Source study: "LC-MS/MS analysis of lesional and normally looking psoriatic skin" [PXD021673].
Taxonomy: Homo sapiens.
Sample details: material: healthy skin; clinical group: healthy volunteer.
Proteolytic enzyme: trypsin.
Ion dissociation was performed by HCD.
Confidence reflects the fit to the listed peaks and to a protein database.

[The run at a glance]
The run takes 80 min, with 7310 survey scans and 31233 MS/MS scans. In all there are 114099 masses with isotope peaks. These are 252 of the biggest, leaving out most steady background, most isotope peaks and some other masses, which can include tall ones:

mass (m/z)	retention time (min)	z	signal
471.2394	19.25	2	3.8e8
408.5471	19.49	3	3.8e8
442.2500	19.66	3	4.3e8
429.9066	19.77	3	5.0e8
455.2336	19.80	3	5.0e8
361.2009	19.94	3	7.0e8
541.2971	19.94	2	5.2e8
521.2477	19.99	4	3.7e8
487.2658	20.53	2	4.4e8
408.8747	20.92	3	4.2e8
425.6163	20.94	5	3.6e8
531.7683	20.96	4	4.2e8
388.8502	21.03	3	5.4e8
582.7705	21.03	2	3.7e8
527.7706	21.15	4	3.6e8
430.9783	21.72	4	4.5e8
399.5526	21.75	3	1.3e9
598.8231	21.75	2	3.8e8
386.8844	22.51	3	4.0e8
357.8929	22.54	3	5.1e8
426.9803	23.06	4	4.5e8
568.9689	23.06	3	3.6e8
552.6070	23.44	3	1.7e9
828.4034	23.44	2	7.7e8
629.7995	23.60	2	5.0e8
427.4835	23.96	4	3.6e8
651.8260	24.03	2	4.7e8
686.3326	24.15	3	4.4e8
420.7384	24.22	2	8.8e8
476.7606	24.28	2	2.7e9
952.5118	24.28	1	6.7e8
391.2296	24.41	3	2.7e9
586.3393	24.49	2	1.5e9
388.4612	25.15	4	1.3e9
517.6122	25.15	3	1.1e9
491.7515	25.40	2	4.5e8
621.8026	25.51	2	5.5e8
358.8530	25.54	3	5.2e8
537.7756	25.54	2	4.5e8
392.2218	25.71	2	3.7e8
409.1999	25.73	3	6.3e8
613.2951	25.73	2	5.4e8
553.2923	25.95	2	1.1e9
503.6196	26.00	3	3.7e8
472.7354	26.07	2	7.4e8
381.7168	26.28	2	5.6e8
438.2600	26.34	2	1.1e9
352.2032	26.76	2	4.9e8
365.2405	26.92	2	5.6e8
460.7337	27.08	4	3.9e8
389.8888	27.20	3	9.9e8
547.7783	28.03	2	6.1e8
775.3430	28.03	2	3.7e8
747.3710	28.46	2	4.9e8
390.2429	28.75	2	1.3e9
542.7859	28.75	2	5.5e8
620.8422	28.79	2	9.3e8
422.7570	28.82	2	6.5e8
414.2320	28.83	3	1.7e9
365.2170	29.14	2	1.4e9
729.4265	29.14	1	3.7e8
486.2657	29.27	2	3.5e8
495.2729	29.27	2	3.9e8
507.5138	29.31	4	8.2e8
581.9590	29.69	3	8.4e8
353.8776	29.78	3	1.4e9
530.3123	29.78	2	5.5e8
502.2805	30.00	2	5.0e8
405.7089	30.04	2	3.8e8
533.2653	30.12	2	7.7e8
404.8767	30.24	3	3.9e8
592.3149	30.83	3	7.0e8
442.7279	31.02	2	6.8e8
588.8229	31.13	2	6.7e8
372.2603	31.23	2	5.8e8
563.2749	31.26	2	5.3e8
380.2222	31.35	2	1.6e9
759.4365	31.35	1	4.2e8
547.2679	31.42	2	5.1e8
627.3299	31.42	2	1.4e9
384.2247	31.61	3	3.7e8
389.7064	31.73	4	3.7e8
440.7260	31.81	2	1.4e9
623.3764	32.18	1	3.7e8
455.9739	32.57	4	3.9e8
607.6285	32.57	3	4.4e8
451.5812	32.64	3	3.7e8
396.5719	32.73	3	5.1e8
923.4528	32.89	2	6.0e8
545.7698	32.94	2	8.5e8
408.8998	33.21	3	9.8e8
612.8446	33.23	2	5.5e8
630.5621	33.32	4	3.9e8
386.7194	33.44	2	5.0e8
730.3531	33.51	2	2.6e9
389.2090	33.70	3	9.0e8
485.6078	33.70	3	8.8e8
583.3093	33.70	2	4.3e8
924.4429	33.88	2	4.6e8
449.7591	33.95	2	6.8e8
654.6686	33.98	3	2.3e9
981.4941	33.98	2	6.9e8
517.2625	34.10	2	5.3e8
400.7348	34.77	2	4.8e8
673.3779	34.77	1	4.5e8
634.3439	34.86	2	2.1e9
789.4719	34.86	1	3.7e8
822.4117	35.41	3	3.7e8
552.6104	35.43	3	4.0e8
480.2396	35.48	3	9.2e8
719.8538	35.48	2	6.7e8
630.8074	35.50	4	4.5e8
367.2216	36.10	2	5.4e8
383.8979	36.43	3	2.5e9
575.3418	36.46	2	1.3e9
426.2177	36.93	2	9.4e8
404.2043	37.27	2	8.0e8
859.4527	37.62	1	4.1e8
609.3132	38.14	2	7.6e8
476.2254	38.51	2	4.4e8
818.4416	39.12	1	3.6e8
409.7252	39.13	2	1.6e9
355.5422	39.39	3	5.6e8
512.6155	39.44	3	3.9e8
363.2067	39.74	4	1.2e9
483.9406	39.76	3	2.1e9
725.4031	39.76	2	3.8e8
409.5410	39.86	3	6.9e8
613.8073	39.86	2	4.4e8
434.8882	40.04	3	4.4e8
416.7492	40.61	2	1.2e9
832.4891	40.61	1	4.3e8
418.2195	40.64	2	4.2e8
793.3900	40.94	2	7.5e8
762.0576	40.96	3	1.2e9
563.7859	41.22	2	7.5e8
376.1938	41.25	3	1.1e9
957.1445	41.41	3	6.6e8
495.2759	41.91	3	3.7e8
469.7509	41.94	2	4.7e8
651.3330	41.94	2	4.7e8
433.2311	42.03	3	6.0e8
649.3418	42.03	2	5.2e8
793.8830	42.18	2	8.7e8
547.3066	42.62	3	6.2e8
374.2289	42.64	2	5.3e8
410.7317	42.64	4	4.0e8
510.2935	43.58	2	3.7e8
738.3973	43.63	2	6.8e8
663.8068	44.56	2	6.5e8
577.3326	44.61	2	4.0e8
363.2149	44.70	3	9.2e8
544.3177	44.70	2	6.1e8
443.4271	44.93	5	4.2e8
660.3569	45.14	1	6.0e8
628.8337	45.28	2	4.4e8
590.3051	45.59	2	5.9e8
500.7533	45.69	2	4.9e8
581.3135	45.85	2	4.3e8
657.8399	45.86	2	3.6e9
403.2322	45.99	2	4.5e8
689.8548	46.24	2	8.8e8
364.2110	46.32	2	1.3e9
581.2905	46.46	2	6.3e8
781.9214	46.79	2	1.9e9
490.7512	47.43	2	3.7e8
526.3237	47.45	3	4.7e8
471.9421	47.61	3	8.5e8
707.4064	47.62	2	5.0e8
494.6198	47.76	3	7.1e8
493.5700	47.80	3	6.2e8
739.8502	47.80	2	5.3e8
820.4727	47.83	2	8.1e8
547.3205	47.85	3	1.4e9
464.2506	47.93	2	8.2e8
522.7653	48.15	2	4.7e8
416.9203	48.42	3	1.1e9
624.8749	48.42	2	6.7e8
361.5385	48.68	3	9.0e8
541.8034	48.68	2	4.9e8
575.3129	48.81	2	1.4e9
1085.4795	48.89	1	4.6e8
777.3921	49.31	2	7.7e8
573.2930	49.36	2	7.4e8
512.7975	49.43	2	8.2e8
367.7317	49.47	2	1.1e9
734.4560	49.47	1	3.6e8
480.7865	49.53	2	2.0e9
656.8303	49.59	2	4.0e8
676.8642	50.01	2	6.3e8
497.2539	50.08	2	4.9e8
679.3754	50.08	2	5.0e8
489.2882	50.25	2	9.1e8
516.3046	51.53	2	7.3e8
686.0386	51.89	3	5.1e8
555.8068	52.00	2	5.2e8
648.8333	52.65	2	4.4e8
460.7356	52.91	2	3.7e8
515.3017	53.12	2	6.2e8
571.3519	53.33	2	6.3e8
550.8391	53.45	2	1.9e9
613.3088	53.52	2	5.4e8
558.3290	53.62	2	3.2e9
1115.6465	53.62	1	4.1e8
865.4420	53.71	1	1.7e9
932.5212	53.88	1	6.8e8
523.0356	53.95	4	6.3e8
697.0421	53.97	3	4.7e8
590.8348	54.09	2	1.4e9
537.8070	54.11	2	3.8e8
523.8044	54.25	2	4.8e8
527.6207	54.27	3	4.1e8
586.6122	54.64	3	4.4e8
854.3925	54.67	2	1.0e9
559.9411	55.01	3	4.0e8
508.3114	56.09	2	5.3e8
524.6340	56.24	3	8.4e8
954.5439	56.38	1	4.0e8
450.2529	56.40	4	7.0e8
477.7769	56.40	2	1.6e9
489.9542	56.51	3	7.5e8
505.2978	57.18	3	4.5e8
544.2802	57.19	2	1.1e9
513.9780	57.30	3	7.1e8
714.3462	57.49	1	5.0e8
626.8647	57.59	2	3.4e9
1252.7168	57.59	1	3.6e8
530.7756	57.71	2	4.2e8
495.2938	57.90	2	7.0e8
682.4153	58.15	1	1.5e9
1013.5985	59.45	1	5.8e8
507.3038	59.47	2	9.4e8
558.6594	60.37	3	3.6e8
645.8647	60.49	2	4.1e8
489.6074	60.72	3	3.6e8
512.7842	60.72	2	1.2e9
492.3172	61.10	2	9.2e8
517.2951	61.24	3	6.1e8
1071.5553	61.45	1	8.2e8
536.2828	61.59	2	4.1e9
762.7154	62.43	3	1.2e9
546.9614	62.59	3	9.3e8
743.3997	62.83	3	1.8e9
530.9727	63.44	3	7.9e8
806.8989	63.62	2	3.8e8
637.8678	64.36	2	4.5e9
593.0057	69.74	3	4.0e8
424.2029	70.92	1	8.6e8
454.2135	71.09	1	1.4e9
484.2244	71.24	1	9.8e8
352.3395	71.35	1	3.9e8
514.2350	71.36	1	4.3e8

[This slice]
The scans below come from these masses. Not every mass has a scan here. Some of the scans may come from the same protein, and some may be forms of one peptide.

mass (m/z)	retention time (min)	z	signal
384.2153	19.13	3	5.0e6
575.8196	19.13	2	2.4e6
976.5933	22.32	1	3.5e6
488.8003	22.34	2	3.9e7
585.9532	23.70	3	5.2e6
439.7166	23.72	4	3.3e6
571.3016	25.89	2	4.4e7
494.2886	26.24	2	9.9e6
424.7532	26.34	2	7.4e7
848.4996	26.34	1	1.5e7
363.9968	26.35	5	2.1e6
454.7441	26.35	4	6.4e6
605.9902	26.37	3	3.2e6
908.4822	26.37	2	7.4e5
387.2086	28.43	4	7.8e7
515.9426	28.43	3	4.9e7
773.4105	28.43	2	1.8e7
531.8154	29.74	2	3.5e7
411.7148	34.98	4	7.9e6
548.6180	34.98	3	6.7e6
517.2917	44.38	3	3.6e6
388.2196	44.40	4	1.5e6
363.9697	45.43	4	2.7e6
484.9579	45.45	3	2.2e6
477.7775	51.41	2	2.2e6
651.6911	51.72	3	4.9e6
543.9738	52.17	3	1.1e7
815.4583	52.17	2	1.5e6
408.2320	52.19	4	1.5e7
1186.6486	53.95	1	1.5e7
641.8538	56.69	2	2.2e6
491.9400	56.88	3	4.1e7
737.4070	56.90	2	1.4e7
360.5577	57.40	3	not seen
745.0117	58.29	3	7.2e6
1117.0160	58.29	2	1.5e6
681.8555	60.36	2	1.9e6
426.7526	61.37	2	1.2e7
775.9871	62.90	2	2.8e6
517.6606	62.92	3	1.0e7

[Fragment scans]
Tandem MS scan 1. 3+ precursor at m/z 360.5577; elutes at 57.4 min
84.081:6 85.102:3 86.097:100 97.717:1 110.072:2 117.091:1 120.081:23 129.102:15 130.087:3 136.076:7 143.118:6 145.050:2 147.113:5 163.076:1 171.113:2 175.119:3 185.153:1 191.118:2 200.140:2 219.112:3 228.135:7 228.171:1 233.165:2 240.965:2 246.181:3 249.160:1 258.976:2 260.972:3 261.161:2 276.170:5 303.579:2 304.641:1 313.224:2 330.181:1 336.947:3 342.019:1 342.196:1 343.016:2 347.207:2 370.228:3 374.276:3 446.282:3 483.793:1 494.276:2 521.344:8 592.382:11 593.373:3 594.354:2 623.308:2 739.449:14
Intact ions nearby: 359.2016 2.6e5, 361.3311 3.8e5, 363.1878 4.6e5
Sequences that fit:
1. IGGIFAFKVK (confidence 99%)
Ions assigned:
ion	m/z
imm L/I	86.097
imm F	120.081
y1-H2O	129.102
y6	739.449
y5	592.382
y4	521.344
b3	228.135
imm K-NH3	84.081
a2	143.118
y1	147.113
internal FK	276.170
y3	374.276
y1-NH3	130.087
internal FA	219.112
y2	246.181
y6++	370.228
internal FA-CO	191.118
internal AFK	347.207
a3	200.140
internal IF-CO	233.165
b2	171.113
internal IF	261.161
internal FAFK	494.276
y9++	483.793
y2-H2O	228.171

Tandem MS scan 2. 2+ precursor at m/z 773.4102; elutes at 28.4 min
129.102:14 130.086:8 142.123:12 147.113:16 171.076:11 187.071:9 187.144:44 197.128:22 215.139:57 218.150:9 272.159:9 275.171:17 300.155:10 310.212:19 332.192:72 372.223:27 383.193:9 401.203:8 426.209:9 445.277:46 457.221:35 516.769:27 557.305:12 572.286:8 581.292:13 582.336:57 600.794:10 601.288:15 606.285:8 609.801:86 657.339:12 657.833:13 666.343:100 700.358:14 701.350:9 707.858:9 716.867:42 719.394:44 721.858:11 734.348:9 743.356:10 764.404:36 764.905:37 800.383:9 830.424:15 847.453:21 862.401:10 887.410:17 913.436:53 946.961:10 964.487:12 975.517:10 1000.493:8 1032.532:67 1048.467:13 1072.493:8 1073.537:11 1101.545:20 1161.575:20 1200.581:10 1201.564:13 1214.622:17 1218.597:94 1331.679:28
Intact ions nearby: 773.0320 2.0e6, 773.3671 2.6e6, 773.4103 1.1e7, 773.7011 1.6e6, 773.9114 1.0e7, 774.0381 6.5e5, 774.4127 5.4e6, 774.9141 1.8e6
Sequences that fit:
1. LTIGEGQQHHLGGAK (confidence 99%)
Ions assigned:
ion	m/z
y13++	666.343
y12	1218.597
y12++	609.801
y4	332.192
y10	1032.532
y6	582.336
b2	215.139
y5	445.277
a2	187.144
y7	719.394
y14++	716.867
prec-H2O++ M+1	764.905
prec-H2O++	764.404
y13	1331.679
y10++	516.769
b2-H2O	197.128
y8	847.453
y11	1161.575
b10	1101.545
b3-H2O	310.212
y3	275.171
b11	1214.622
y1	147.113
y8-NH3	830.424
y12-NH3++	601.288
b14++	700.358
y1-H2O	129.102
y13-NH3++	657.833
y12-NH3	1201.564
y11++	581.292
y13-H2O++	657.339
b9	964.487
y12-H2O	1200.581
internal IGE	300.155
y12-H2O++	600.794
y9	975.517
internal GE	187.071
y14-H2O++	707.858
internal TIG	272.159
y2	218.150
internal TIGE	401.203
y1-NH3	130.086
y11-H2O++	572.286

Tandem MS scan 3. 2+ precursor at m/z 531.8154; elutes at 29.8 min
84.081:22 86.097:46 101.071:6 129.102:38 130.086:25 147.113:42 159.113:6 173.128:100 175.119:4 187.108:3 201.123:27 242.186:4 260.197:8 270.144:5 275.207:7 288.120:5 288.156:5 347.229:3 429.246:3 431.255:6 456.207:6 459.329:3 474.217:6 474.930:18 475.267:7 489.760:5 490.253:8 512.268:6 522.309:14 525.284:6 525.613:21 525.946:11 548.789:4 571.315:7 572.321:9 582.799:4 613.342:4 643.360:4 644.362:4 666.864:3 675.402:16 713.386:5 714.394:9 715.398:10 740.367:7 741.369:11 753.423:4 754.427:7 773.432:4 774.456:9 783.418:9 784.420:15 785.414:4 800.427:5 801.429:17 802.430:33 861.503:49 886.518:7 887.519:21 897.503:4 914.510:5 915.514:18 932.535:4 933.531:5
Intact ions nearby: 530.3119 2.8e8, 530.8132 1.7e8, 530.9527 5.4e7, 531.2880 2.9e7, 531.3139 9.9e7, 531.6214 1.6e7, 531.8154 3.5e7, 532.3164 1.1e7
Sequences that fit: unassigned

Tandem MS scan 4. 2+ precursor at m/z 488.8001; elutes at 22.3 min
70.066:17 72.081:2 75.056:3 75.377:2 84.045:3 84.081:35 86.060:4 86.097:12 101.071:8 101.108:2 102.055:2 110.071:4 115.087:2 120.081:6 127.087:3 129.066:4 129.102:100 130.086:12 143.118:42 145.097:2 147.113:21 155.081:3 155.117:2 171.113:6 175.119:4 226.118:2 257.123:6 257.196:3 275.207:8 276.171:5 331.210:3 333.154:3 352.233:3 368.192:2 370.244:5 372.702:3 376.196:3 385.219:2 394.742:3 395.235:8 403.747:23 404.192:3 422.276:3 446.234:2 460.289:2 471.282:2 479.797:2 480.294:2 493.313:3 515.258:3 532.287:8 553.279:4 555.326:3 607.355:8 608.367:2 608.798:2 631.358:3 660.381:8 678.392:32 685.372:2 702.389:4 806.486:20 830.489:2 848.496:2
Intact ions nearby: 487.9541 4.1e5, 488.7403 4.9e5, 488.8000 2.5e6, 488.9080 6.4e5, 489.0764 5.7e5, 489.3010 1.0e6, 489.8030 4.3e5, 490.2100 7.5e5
Sequences that fit:
1. GIKANAFKK (confidence 99%)
Ions assigned:
ion	m/z
y1-H2O	129.102
a2	143.118
imm K-NH3	84.081
y6	678.392
y7++	403.747
y1	147.113
y7	806.486
imm L/I	86.097
y1-NH3	130.086
y7-NH3++	395.235
y5	607.355
y2	275.207
b2	171.113
imm F	120.081
internal ANA	257.123
b4	370.244
internal FK	276.171
b7	702.389
y3	422.276
internal ANAF	404.192
internal NAF	333.154
b4-H2O	352.233
y4	493.313
b6	555.326
y2-H2O	257.196
imm K	101.108
y8++	460.289
b8	830.489
internal KANA	385.219
prec-H2O++	479.797
b7-NH3	685.372

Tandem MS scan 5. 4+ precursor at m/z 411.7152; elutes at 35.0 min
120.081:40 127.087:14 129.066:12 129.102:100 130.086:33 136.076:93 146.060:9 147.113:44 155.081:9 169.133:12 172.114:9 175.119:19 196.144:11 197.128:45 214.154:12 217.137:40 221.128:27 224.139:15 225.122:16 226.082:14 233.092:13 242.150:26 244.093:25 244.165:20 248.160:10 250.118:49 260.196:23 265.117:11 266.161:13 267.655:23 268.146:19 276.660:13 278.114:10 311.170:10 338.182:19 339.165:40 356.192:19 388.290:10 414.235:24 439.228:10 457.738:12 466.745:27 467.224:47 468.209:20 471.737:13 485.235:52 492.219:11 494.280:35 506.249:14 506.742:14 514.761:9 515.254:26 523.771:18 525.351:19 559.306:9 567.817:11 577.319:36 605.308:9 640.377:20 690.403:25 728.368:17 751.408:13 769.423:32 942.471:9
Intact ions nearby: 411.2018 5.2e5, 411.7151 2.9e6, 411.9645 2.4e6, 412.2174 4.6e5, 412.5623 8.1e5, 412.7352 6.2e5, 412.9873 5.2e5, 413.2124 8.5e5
Sequences that fit:
1. QLNEINYEDHKLK (confidence 99%)
Ions assigned:
ion	m/z
y1-H2O	129.102
imm Y	136.076
b4	485.235
internal NY-CO	250.118
b4-H2O	467.224
y1	147.113
b3-NH3	339.165
y1-NH3	130.086
y6	769.423
y7++	466.745
y8-NH3++	515.254
b2	242.150
internal NE	244.093
y2	260.196
b4-NH3	468.209
y5	640.377
b3	356.192
b3-H2O	338.182
y4	525.351
y8++	523.771
b2-NH3	225.122
b2-H2O	224.139
internal NE-H2O	226.082
y6-H2O	751.408
internal HK	266.161
a2	214.154
y7-H2O++	457.738
y3	388.290
internal NY	278.114
y8-H2O++	514.761

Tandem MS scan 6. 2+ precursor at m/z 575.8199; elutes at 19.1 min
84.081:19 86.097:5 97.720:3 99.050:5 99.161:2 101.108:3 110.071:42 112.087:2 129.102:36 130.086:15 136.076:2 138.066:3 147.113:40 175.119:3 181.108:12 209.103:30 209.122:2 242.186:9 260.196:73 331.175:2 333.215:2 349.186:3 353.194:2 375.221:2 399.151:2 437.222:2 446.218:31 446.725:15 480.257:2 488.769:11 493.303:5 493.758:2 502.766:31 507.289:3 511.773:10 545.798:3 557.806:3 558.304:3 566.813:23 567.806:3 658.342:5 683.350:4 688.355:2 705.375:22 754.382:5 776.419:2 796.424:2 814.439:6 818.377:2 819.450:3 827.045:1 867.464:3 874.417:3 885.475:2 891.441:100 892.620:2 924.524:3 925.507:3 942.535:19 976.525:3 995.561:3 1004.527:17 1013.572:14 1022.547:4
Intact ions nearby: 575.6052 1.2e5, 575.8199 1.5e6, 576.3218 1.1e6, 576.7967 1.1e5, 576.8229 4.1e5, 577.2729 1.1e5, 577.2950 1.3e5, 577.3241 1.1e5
Sequences that fit:
1. HAKRPDADLK (confidence 99%)
Ions assigned:
ion	m/z
b8	891.441
y2	260.196
imm H	110.071
y1	147.113
y1-H2O	129.102
b9++	502.766
b2	209.103
prec-H2O++	566.813
b6	705.375
imm K-NH3	84.081
y8	942.535
b9	1004.527
y1-NH3	130.086
y9	1013.572
a2	181.108
y2-H2O	242.186
y7	814.439
imm L/I	86.097
b4	493.303
y6	658.342
b8-NH3	874.417
a9	976.525
y8-NH3	925.507
y9++	507.289
y8-H2O	924.524
imm K	101.108
y9-H2O	995.561
b8-H2O++	437.222
y3	375.221
b6++	353.194
b9-H2O++	493.758
imm R-NH3	112.087
internal PDAD	399.151
b6-NH3	688.355
y7-H2O	796.424
b7	776.419

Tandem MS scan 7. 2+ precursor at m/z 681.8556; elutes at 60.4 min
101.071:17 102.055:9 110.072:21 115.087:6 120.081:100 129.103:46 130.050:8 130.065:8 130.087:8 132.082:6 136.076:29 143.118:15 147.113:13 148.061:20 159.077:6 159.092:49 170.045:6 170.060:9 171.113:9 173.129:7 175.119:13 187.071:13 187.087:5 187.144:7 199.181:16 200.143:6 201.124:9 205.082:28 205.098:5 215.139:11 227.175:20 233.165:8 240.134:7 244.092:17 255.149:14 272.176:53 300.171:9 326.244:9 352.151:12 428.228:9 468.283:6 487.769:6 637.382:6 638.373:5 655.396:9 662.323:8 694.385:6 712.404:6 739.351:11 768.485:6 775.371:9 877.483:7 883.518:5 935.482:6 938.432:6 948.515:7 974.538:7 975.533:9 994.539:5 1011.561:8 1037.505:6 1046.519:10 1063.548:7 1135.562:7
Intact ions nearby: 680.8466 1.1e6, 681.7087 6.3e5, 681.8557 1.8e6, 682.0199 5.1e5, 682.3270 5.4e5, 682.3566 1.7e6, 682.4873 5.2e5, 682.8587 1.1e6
Sequences that fit:
1. WIQKVIDQFGE (confidence 99%)
Ions assigned:
ion	m/z
imm F	120.081
a2	272.176
imm W	159.092
y2	205.082
y1	148.061
imm Q	101.071
internal DQ	244.092
y2-H2O	187.071
y3	352.151
y9-NH3	1046.519
b2	300.171
b3	428.228
imm E	102.055
b5	655.396
b8	1011.561
y1-H2O	130.050
y9	1063.548
b6	768.485
b5-H2O	637.382
y8	935.482
internal FG	205.098
b7	883.518
b8-NH3	994.539
b5-NH3	638.373

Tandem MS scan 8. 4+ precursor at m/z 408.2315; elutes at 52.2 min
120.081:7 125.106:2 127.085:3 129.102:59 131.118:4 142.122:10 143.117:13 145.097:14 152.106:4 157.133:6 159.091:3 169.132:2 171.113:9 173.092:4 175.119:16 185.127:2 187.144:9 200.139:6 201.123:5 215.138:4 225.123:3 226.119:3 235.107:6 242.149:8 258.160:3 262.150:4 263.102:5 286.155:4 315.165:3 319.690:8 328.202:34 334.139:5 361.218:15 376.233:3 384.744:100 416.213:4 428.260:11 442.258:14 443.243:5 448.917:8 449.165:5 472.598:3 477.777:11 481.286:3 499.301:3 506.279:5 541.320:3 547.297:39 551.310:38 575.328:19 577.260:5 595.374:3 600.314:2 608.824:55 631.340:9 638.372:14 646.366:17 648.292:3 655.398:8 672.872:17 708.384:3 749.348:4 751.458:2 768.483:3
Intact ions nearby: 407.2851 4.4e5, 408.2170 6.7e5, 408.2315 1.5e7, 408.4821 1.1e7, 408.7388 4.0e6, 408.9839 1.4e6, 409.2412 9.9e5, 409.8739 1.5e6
Sequences that fit:
1. LTAKDFADIPNLRR (confidence 99%)
Ions assigned:
ion	m/z
y6++	384.744
y10++	608.824
y9++	551.310
y5++	328.202
y11++	672.872
y1	175.119
y7++	442.258
y5-NH3	638.372
internal TA-CO	145.097
y8++	477.777
a2	187.144
y5	655.398
y11+++	448.917
y5-NH3++	319.690
imm F	120.081
internal AK	200.139
internal DF-CO	235.107
internal DFAD	449.165
internal DFA	334.139
internal DF	263.102
y13+++	506.279
b2	215.138
internal TA	173.092
internal TAKD	416.213
internal AKD	315.165
y6	768.483
y12+++	472.598
internal PNLR	481.286
y6-NH3++	376.233
y4-NH3	541.320
y12++	708.384
y6-NH3	751.458
y10-NH3++	600.314

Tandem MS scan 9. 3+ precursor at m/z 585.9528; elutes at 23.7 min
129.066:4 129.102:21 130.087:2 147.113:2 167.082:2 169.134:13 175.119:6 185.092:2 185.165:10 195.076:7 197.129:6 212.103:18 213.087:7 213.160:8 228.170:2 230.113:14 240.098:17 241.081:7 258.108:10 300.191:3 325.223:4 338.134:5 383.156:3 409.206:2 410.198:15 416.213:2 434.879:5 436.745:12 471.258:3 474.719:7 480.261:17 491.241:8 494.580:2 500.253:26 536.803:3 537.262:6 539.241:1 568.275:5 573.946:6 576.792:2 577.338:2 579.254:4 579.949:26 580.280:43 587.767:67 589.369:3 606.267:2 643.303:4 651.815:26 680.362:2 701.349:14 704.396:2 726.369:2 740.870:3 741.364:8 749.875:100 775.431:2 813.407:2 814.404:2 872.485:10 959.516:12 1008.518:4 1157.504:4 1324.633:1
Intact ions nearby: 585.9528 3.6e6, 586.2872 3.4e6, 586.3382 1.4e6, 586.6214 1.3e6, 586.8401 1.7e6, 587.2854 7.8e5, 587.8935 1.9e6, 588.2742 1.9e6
Sequences that fit:
1. QEPVKPEEGRDMANR (confidence 99%)
Ions assigned:
ion	m/z
y13++	749.875
y10++	587.767
prec-NH3+++	580.280
y11++	651.815
prec-H2O+++	579.949
y13+++	500.253
b2-H2O	240.098
y7++	410.198
a2	230.113
y12++	701.349
internal PV-CO	169.134
b2	258.108
y4	491.241
y13-NH3++	741.364
y8++	474.719
b2-NH3	241.081
internal PV	197.129
y1	175.119
b3-NH3	338.134
internal PVK	325.223
y11-NH3++	643.303
y10-NH3	1157.504
y10-NH3++	579.254
y13-H2O++	740.870
y5	606.267
internal PVKPEE	680.362
internal VK	228.170
y9++	539.241
Likely also present: VLSPADKTNVK [z=2] - y1 147.113, b2 213.160, b3 300.191, y5 589.369, y6 704.396, y7 775.431, y8 872.485, y9 959.516

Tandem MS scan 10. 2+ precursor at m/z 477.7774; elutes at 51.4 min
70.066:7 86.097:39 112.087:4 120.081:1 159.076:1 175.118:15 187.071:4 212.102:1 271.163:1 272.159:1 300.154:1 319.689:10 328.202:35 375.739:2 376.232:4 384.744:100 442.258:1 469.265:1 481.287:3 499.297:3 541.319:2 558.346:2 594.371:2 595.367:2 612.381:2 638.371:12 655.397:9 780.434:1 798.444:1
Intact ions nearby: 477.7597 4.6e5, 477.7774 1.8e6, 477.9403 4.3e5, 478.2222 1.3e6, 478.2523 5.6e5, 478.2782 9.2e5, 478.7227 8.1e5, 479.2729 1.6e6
Relative to scan 8, the neutral mass is about 675.36 Da lighter. Recurring here: that scan's y1, y5, y5++, y6++ and y7++.
Sequences that fit:
1. ADIPNLRR (confidence 99%)
Ions assigned:
ion	m/z
y6++	384.744
imm L/I	86.097
y5++	328.202
y1	175.118
y5-NH3	638.371
y5-NH3++	319.689
y5	655.397
imm P	70.066
y6-NH3++	376.232
b2	187.071
imm R-NH3	112.087
internal PNLR	481.287
y4-NH3	541.319
y4	558.346
y7++	442.258
internal PN	212.102
a2	159.076
b7	780.434
a3	272.159
b3	300.154
y4-NH3++	271.163
prec-NH3++	469.265

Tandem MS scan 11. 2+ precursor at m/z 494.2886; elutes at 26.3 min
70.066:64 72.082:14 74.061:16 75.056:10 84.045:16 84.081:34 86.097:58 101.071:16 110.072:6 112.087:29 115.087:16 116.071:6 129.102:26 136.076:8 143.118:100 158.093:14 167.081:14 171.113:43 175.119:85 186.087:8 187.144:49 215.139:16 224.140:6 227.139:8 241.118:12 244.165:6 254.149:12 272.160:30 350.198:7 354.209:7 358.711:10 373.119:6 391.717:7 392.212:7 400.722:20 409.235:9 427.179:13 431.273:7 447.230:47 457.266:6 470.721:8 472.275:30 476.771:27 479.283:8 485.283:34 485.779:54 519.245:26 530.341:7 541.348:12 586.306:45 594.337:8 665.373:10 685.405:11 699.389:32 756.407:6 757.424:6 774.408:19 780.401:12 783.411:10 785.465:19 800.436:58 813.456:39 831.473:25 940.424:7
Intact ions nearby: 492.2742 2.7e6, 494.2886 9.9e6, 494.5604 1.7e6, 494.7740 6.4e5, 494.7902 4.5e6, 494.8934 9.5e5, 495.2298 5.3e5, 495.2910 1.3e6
Sequences that fit:
1. GLTLRGSQR (confidence 95%)
Ions assigned:
ion	m/z
a2	143.118
y1	175.119
imm L/I	86.097
y7-NH3	800.436
prec-NH3++	485.779
internal LT-CO	187.144
y4	447.230
y5-NH3	586.306
b2	171.113
b8	813.456
prec-H2O++	485.283
y6-NH3	699.389
b3	272.160
imm R-NH3	112.087
y7-NH3++	400.722
a8	785.465
internal LT	215.139
imm T	74.061
imm Q-NH3	84.045
imm Q	101.071
y1-NH3	158.093
b5	541.348
b3-H2O	254.149
b7	685.405
y6++	358.711
y7++	409.235
y6-NH3++	350.198
a3	244.165
y8-NH3++	457.266
Likely also present: QMGQPC[Carbamidomethyl]DAYQKR [z=3] - y3 431.273, y4 594.337, y5 665.373, y6 780.401, y7 940.424

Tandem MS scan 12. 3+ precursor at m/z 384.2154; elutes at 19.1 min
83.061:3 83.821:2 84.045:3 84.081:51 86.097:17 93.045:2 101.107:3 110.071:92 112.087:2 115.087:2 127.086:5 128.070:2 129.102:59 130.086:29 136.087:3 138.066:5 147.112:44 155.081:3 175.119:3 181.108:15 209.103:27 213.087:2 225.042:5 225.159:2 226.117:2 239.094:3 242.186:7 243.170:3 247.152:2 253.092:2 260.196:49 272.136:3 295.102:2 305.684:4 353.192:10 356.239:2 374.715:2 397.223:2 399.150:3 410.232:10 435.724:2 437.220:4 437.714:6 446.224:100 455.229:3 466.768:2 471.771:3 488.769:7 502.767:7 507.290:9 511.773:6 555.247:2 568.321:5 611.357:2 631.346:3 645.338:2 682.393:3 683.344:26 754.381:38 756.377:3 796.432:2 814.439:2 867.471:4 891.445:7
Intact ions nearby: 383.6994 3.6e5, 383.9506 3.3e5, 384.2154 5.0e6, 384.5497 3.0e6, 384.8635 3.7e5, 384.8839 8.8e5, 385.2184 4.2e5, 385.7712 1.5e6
The same neutral mass as scan 6, in a different charge state and at about the same time. Shared peaks include scan 6's b2, b6++, b8, b9++, y1, y2, y7 and y9++.
Sequences that fit:
1. HAKRPDADLK (confidence 99%)
Ions assigned:
ion	m/z
b8++	446.224
imm H	110.071
y1-H2O	129.102
imm K-NH3	84.081
y2	260.196
y1	147.112
y1-NH3	130.086
b2	209.103
imm L/I	86.097
a2	181.108
b6++	353.192
y9++	507.290
b9++	502.767
b8	891.445
y2-H2O	242.186
b8-NH3++	437.714
b8-H2O++	437.220
internal PDAD	399.150
imm K	101.107
y8++	471.771
y2-NH3	243.170
internal AKR	356.239
y7	814.439
y7-H2O	796.432
internal PD	213.087
imm R-NH3	112.087
b4++	247.152

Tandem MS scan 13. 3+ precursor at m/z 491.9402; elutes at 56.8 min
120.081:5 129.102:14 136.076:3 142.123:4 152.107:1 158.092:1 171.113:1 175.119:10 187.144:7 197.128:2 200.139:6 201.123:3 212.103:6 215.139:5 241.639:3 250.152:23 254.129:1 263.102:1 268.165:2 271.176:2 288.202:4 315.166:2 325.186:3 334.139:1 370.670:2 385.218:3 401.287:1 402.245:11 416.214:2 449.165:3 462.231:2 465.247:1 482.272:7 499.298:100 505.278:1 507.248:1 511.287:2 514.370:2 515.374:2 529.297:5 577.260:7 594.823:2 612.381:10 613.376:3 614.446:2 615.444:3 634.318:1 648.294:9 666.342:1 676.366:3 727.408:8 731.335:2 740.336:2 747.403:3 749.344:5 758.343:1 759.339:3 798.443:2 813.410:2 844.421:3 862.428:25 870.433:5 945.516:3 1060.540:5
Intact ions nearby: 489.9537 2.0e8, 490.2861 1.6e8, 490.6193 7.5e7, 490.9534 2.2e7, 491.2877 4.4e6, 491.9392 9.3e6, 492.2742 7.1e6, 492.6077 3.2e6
Relative to scan 8, the neutral mass is about 156.10 Da lighter. Recurring here: that scan's b2 and y1. Shifted by that mass, divided by the ion's charge: that scan's y5 to 499.298 (y4 here), y5++ to 250.152 (y4++ here), y6 to 612.381 (y5 here), y11++ to 594.823 (y10++ here).
Sequences that fit:
1. LTAKDFADIPNLR (confidence 99%)
Ions assigned:
ion	m/z
y4	499.298
b8	862.428
y4++	250.152
y3	402.245
y1	175.119
y5	612.381
y6	727.408
a2	187.144
y4-NH3	482.272
internal AK	200.139
internal PN	212.103
imm F	120.081
b2	215.139
b5	529.297
y9	1060.540
y2	288.202
b6	676.366
internal DFAD	449.165
b8-H2O	844.421
y8	945.516
y3-NH3	385.218
b7	747.403
internal IPN	325.186
y4-NH3++	241.639
y2-NH3	271.176
y7	798.443
b5-H2O	511.287
y10++	594.823
b2-H2O	197.128
internal TAKD	416.214
internal AKD	315.166
internal AKDF	462.231
b3-H2O	268.165
internal DF	263.102
internal DFA	334.139
y1-NH3	158.092

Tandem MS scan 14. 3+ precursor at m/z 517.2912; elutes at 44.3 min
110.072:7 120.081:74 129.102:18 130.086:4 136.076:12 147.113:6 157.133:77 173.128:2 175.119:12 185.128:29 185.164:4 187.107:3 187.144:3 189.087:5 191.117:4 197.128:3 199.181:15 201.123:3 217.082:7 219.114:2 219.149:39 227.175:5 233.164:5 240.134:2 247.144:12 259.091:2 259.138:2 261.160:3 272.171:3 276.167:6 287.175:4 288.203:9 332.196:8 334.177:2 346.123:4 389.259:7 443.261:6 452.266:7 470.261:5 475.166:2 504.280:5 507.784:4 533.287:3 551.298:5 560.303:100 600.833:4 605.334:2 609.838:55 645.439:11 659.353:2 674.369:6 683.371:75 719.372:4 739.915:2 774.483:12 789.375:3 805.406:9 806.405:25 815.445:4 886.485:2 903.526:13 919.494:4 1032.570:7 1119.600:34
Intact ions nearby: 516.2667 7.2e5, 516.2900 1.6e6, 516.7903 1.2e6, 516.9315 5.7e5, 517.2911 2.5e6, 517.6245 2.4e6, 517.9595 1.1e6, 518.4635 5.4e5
Sequences that fit:
1. ALFVSEEEKKLTR (confidence 99%)
Ions assigned:
ion	m/z
y9++	560.303
a2	157.133
y11++	683.371
imm F	120.081
y10++	609.838
internal FV-CO	219.149
y9	1119.600
b2	185.128
y7	903.526
y1	175.119
y6	774.483
internal FV	247.144
y5	645.439
b3	332.196
internal SE	217.082
y7++	452.266
y8	1032.570
y7-H2O++	443.261
y11-H2O++	674.369
y2	276.167
internal SE-CO	189.087
internal LF-CO	233.164
y9-H2O++	551.298
y8-H2O++	507.784
y10-H2O++	600.833
internal SEE	346.123
internal LF	261.160
internal VS	187.107
internal SEEE	475.166
internal FVS	334.177
internal EE	259.091
y2-NH3	259.138
y12++	739.915

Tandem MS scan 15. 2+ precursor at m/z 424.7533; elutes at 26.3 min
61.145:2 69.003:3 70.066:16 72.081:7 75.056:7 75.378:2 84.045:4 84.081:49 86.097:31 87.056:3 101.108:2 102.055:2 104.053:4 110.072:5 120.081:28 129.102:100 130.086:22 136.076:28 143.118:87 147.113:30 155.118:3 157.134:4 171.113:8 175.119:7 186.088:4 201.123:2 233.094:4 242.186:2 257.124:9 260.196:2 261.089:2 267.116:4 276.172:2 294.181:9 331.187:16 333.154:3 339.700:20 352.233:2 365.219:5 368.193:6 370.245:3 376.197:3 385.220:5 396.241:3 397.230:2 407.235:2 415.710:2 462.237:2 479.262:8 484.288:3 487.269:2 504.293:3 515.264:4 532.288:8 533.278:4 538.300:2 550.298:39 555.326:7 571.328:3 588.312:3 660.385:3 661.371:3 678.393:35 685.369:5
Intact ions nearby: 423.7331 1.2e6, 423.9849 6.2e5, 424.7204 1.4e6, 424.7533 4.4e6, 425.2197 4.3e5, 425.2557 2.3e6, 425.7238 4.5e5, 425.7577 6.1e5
Compared with scan 4, the neutral mass is about 128.09 Da lighter. The peaks in common include that scan's b2, b4, b6 and y1. Moved by the same mass: scan 4's y3 to 294.181 (y2 here), y4 to 365.219 (y3 here), y5 to 479.262 (y4 here), y6 to 550.298 (y5 here), y7 to 678.393 (y6 here).
Sequences that fit:
1. GIKANAFK (confidence 99%)
Ions assigned:
ion	m/z
y1-H2O	129.102
a2	143.118
imm K-NH3	84.081
y5	550.298
y6	678.393
imm L/I	86.097
y1	147.113
imm F	120.081
y1-NH3	130.086
y6++	339.700
y6-NH3++	331.187
internal ANA	257.124
y2	294.181
b2	171.113
y4	479.262
b6	555.326
internal KANA	385.220
b7-NH3	685.369
y3	365.219
internal AN	186.088
y7++	396.241
b4	370.245
y6-NH3	661.371
internal NAF	333.154
b5	484.288
imm N	87.056
b4-H2O	352.233
b6-NH3	538.300
imm K	101.108
y4-NH3	462.237
y2-H2O	276.172
internal IK	242.186

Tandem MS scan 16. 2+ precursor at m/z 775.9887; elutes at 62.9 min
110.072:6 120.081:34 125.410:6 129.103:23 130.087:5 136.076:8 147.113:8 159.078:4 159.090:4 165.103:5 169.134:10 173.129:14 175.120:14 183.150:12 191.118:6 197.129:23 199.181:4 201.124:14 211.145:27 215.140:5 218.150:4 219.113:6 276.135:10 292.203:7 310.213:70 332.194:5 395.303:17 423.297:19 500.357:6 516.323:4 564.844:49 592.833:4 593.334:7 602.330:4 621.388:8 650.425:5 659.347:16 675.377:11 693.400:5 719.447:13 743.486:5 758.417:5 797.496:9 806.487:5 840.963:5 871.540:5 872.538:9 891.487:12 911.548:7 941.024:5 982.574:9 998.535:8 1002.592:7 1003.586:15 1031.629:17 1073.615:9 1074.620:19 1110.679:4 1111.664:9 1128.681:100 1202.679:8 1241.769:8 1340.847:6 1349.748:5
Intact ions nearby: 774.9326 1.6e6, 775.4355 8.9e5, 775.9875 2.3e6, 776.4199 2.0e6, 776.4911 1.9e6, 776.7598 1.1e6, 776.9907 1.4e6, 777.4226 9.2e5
Sequences that fit:
1. LPVLPPKLTLFNAK (confidence 99%)
Ions assigned:
ion	m/z
y10	1128.681
b3	310.213
y10++	564.844
imm F	120.081
b2	211.145
internal PV	197.129
y1-H2O	129.103
b4	423.297
a4	395.303
y9	1031.629
y2-NH3	201.124
y13++	719.447
a2	183.150
y6-H2O	675.377
internal PV-CO	169.134
y10-NH3	1111.664
y1	147.113
y11	1241.769
y11++	621.388
b3-H2O	292.203
y12	1340.847
y6	693.400
internal PPKLTL	650.425
y1-NH3	130.087
internal LT	215.140
y3	332.194
y7	806.487
y2	218.150
y10-H2O	1110.679
y9++	516.323

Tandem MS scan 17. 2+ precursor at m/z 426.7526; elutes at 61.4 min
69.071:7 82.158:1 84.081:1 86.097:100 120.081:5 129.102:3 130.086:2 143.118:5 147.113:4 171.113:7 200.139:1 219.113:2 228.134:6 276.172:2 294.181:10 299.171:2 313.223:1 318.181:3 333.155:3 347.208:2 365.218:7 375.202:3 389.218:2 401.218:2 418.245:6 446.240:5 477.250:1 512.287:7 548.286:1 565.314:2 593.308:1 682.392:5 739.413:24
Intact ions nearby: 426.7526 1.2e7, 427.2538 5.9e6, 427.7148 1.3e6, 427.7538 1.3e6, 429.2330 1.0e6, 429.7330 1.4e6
Compared with scan 1, this peptide measures about 227.16 Da lighter. The peaks in common include scan 1's b2, b3 and y1. Moved by the same mass: scan 1's y4 to 294.181 (y2 here), y5 to 365.218 (y3 here), y6 to 512.287 (y4 here).
Sequences that fit:
1. IGGIFAFK (confidence 99%)
Ions assigned:
ion	m/z
imm L/I	86.097
y7	739.413
y2	294.181
y3	365.218
y4	512.287
b2	171.113
b3	228.134
a2	143.118
y6	682.392
imm F	120.081
y1	147.113
y1-H2O	129.102
internal GGIF	375.202
internal GIF	318.181
internal FA	219.113
internal GIFA	389.218
y3-H2O	347.208
y2-H2O	276.172
y1-NH3	130.086
imm K-NH3	84.081
a3	200.139

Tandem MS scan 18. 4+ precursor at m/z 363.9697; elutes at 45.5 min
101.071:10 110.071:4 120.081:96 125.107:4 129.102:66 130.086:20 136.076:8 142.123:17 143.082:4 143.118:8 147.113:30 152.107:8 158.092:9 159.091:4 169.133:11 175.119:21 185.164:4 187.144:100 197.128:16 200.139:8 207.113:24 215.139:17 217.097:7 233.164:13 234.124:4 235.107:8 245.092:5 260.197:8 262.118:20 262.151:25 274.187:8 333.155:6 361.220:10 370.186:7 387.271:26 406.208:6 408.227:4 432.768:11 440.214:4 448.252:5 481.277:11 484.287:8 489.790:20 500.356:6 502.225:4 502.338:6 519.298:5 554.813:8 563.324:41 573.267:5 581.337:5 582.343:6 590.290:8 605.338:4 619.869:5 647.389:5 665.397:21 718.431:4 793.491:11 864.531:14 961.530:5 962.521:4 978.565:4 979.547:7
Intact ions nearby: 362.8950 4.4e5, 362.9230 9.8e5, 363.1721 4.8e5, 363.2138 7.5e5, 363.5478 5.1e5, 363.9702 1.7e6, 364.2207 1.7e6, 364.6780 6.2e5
Sequences that fit:
1. LTLFNAKYNKIK (confidence 99%)
Ions assigned:
ion	m/z
a2	187.144
imm F	120.081
y1-H2O	129.102
y9++	563.324
y1	147.113
y5	665.397
internal FN	262.118
y1-NH3	130.086
y8++	489.790
b2	215.139
b2-H2O	197.128
y7	864.531
y6	793.491
y8-NH3++	481.277
y7++	432.768
imm Y	136.076
y2	260.197
y9-NH3++	554.813
internal AK	200.139
internal KYN	406.208
internal FNA	333.155
y4	502.338
y10++	619.869
internal FN-CO	234.124
y8	978.565

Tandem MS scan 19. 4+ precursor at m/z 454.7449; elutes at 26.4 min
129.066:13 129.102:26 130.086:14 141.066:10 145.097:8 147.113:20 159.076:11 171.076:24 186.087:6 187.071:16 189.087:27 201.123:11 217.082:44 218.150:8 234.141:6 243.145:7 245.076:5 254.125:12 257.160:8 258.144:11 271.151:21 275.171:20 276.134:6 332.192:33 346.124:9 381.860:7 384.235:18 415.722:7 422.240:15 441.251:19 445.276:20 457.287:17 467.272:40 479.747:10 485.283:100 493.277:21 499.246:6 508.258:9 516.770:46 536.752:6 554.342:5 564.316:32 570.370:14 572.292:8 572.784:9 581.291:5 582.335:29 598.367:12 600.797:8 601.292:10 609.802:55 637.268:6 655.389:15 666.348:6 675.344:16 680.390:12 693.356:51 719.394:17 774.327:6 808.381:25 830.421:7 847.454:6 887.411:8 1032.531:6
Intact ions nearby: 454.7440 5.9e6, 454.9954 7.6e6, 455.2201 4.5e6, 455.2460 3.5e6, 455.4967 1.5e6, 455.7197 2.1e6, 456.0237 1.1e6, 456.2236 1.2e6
Compared with scan 2, this peptide measures about 270.14 Da heavier. The peaks in common include scan 2's y6, y7, y8, y10, y10++, y11++, y12++ and y13++. Shifted by that mass: that scan's b2 to 485.283 (b4 here).
Sequences that fit:
1. NRLTIGEGQQHHLGGAK (confidence 99%)
Ions assigned:
ion	m/z
b4	485.283
y12++	609.802
y10++	516.770
b4-H2O	467.272
y4	332.192
y6	582.335
y1-H2O	129.102
b2	271.151
y5	445.276
y3	275.171
y1	147.113
b3	384.235
y7	719.394
a4	457.287
internal GE	187.071
b6	655.389
y1-NH3	130.086
a5	570.370
internal GA	129.066
b2-NH3	254.125
b5	598.367
y2-NH3	201.123
internal GE-CO	159.076
y3-NH3	258.144
y9-NH3++	479.747
y12-NH3++	601.292
y10-NH3++	508.258
y11-NH3++	572.784
y11-H2O++	572.292
y3-H2O	257.160
y2	218.150
y12-H2O++	600.797
b4++	243.145
y8-NH3	830.421
internal GQ	186.087
b4-H2O++	234.141
y13++	666.348
y8	847.454
y10	1032.531
y11++	581.291

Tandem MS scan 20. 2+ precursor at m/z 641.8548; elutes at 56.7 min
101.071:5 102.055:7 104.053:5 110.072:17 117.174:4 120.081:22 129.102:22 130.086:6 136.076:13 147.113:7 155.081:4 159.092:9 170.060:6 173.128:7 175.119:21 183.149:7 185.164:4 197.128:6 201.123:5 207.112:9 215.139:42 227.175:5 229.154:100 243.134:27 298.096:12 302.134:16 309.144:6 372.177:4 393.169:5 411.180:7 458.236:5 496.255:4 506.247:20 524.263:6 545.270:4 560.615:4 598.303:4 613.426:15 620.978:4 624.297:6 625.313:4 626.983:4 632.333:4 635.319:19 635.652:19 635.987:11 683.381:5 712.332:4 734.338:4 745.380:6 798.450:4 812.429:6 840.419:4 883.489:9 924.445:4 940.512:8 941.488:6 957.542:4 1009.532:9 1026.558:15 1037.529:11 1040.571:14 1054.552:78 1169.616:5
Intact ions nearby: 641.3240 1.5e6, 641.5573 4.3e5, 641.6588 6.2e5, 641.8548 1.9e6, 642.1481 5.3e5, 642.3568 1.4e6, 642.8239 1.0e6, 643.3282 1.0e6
Sequences that fit:
1. IEEIRLEGNPI (confidence 99%)
Ions assigned:
ion	m/z
y2	229.154
b9	1054.552
a2	215.139
b2	243.134
a9	1026.558
y9	1040.571
b9-NH3	1037.529
b7	883.489
b8	940.512
imm E	102.055
y10	1169.616
b3	372.177
y6-NH3	625.313
y7	798.450

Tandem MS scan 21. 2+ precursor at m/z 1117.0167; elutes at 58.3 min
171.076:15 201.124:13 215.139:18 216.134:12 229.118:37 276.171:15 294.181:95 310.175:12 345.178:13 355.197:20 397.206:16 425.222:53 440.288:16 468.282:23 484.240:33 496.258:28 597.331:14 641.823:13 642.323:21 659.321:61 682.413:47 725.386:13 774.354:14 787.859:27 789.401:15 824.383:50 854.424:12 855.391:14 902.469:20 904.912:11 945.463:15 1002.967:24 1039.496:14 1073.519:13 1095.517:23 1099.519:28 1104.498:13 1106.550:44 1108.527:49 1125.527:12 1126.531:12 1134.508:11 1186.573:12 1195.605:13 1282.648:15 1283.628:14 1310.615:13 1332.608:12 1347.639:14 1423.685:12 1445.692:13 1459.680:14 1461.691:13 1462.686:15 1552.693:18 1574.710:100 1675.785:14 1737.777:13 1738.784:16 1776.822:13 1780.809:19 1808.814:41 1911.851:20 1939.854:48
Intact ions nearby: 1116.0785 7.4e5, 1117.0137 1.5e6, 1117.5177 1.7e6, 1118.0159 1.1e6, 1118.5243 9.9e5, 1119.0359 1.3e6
Sequences that fit:
1. VELEDWNGRTSTADYAMFK (confidence 99%)
Ions assigned:
ion	m/z
b14	1574.710
y2	294.181
y5	659.321
y3	425.222
y14++	824.383
b17	1939.854
b16	1808.814
b2	229.118
y4	496.258
b9	1099.519
b14++	787.859
y17++	1002.967
a17	1911.851
a16	1780.809
b15 M+1	1738.784
y2-H2O	276.171
y13 M+1	1462.686
y12	1347.639
b13	1459.680
y6	774.354
b15	1737.777
a2	201.124
y13	1461.691
y10	1134.508
b16++	904.912

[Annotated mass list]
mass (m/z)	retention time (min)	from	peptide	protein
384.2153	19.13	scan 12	HAKRPDADLK	CANX
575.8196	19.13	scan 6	HAKRPDADLK	CANX
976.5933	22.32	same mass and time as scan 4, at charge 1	GIKANAFKK	OGN
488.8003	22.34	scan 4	GIKANAFKK	OGN
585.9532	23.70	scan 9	QEPVKPEEGRDMANR	RHOA
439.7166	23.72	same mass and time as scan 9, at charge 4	QEPVKPEEGRDMANR	RHOA
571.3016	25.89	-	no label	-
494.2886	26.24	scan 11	GLTLRGSQR	CFB
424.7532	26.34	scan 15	GIKANAFK	OGN
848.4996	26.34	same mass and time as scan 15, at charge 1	GIKANAFK	OGN
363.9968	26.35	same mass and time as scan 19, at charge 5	NRLTIGEGQQHHLGGAK	FGG
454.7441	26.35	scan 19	NRLTIGEGQQHHLGGAK	FGG
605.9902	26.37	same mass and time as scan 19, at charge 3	NRLTIGEGQQHHLGGAK	FGG
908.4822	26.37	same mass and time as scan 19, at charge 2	NRLTIGEGQQHHLGGAK	FGG
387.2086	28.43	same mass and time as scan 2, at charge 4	LTIGEGQQHHLGGAK	FGG
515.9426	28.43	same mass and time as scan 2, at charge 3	LTIGEGQQHHLGGAK	FGG
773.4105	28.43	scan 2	LTIGEGQQHHLGGAK	FGG
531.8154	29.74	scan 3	no label	-
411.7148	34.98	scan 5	QLNEINYEDHKLK	CFB
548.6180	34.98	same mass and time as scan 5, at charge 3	QLNEINYEDHKLK	CFB
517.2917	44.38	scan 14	ALFVSEEEKKLTR	CFB
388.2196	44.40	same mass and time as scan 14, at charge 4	ALFVSEEEKKLTR	CFB
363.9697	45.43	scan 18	LTLFNAKYNKIK	OGN
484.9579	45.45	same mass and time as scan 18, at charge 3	LTLFNAKYNKIK	OGN
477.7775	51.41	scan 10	ADIPNLRR	OGN
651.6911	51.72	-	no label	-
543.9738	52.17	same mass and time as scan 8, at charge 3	LTAKDFADIPNLRR	OGN
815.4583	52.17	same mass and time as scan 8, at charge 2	LTAKDFADIPNLRR	OGN
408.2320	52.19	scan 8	LTAKDFADIPNLRR	OGN
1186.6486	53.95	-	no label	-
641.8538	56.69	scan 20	IEEIRLEGNPI	OGN
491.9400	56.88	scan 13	LTAKDFADIPNLR	OGN
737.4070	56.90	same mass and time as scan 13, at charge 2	LTAKDFADIPNLR	OGN
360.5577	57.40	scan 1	IGGIFAFKVK	SCP2
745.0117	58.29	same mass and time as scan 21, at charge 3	VELEDWNGRTSTADYAMFK	FGG
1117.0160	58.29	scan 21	VELEDWNGRTSTADYAMFK	FGG
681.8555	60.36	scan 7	WIQKVIDQFGE	F2
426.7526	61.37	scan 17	IGGIFAFK	SCP2
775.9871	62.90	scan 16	LPVLPPKLTLFNAK	OGN
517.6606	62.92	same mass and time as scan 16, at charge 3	LPVLPPKLTLFNAK	OGN

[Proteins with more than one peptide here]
- Scans 1 and 17: 2 peptides of Sterol carrier protein 2 (SCP2, P22307). These scans cover residues 455-464 of its 547 residues.
- Scans 2, 19 and 21: 3 peptides of Fibrinogen gamma chain (FGG, P02679). These scans cover residues 274-292 and 416-432 of its 453 residues.
- Scans 4, 8, 10, 13, 15, 16, 18 and 20: 8 peptides of Mimecan (OGN, P20774). These scans cover residues 134-147, 182-200, 203-211 and 267-277 of its 298 residues.
- Scans 5, 11 and 14: 3 peptides of Complement factor B (CFB, P00751). These scans cover residues 194-202, 338-350 and 630-642 of its 764 residues.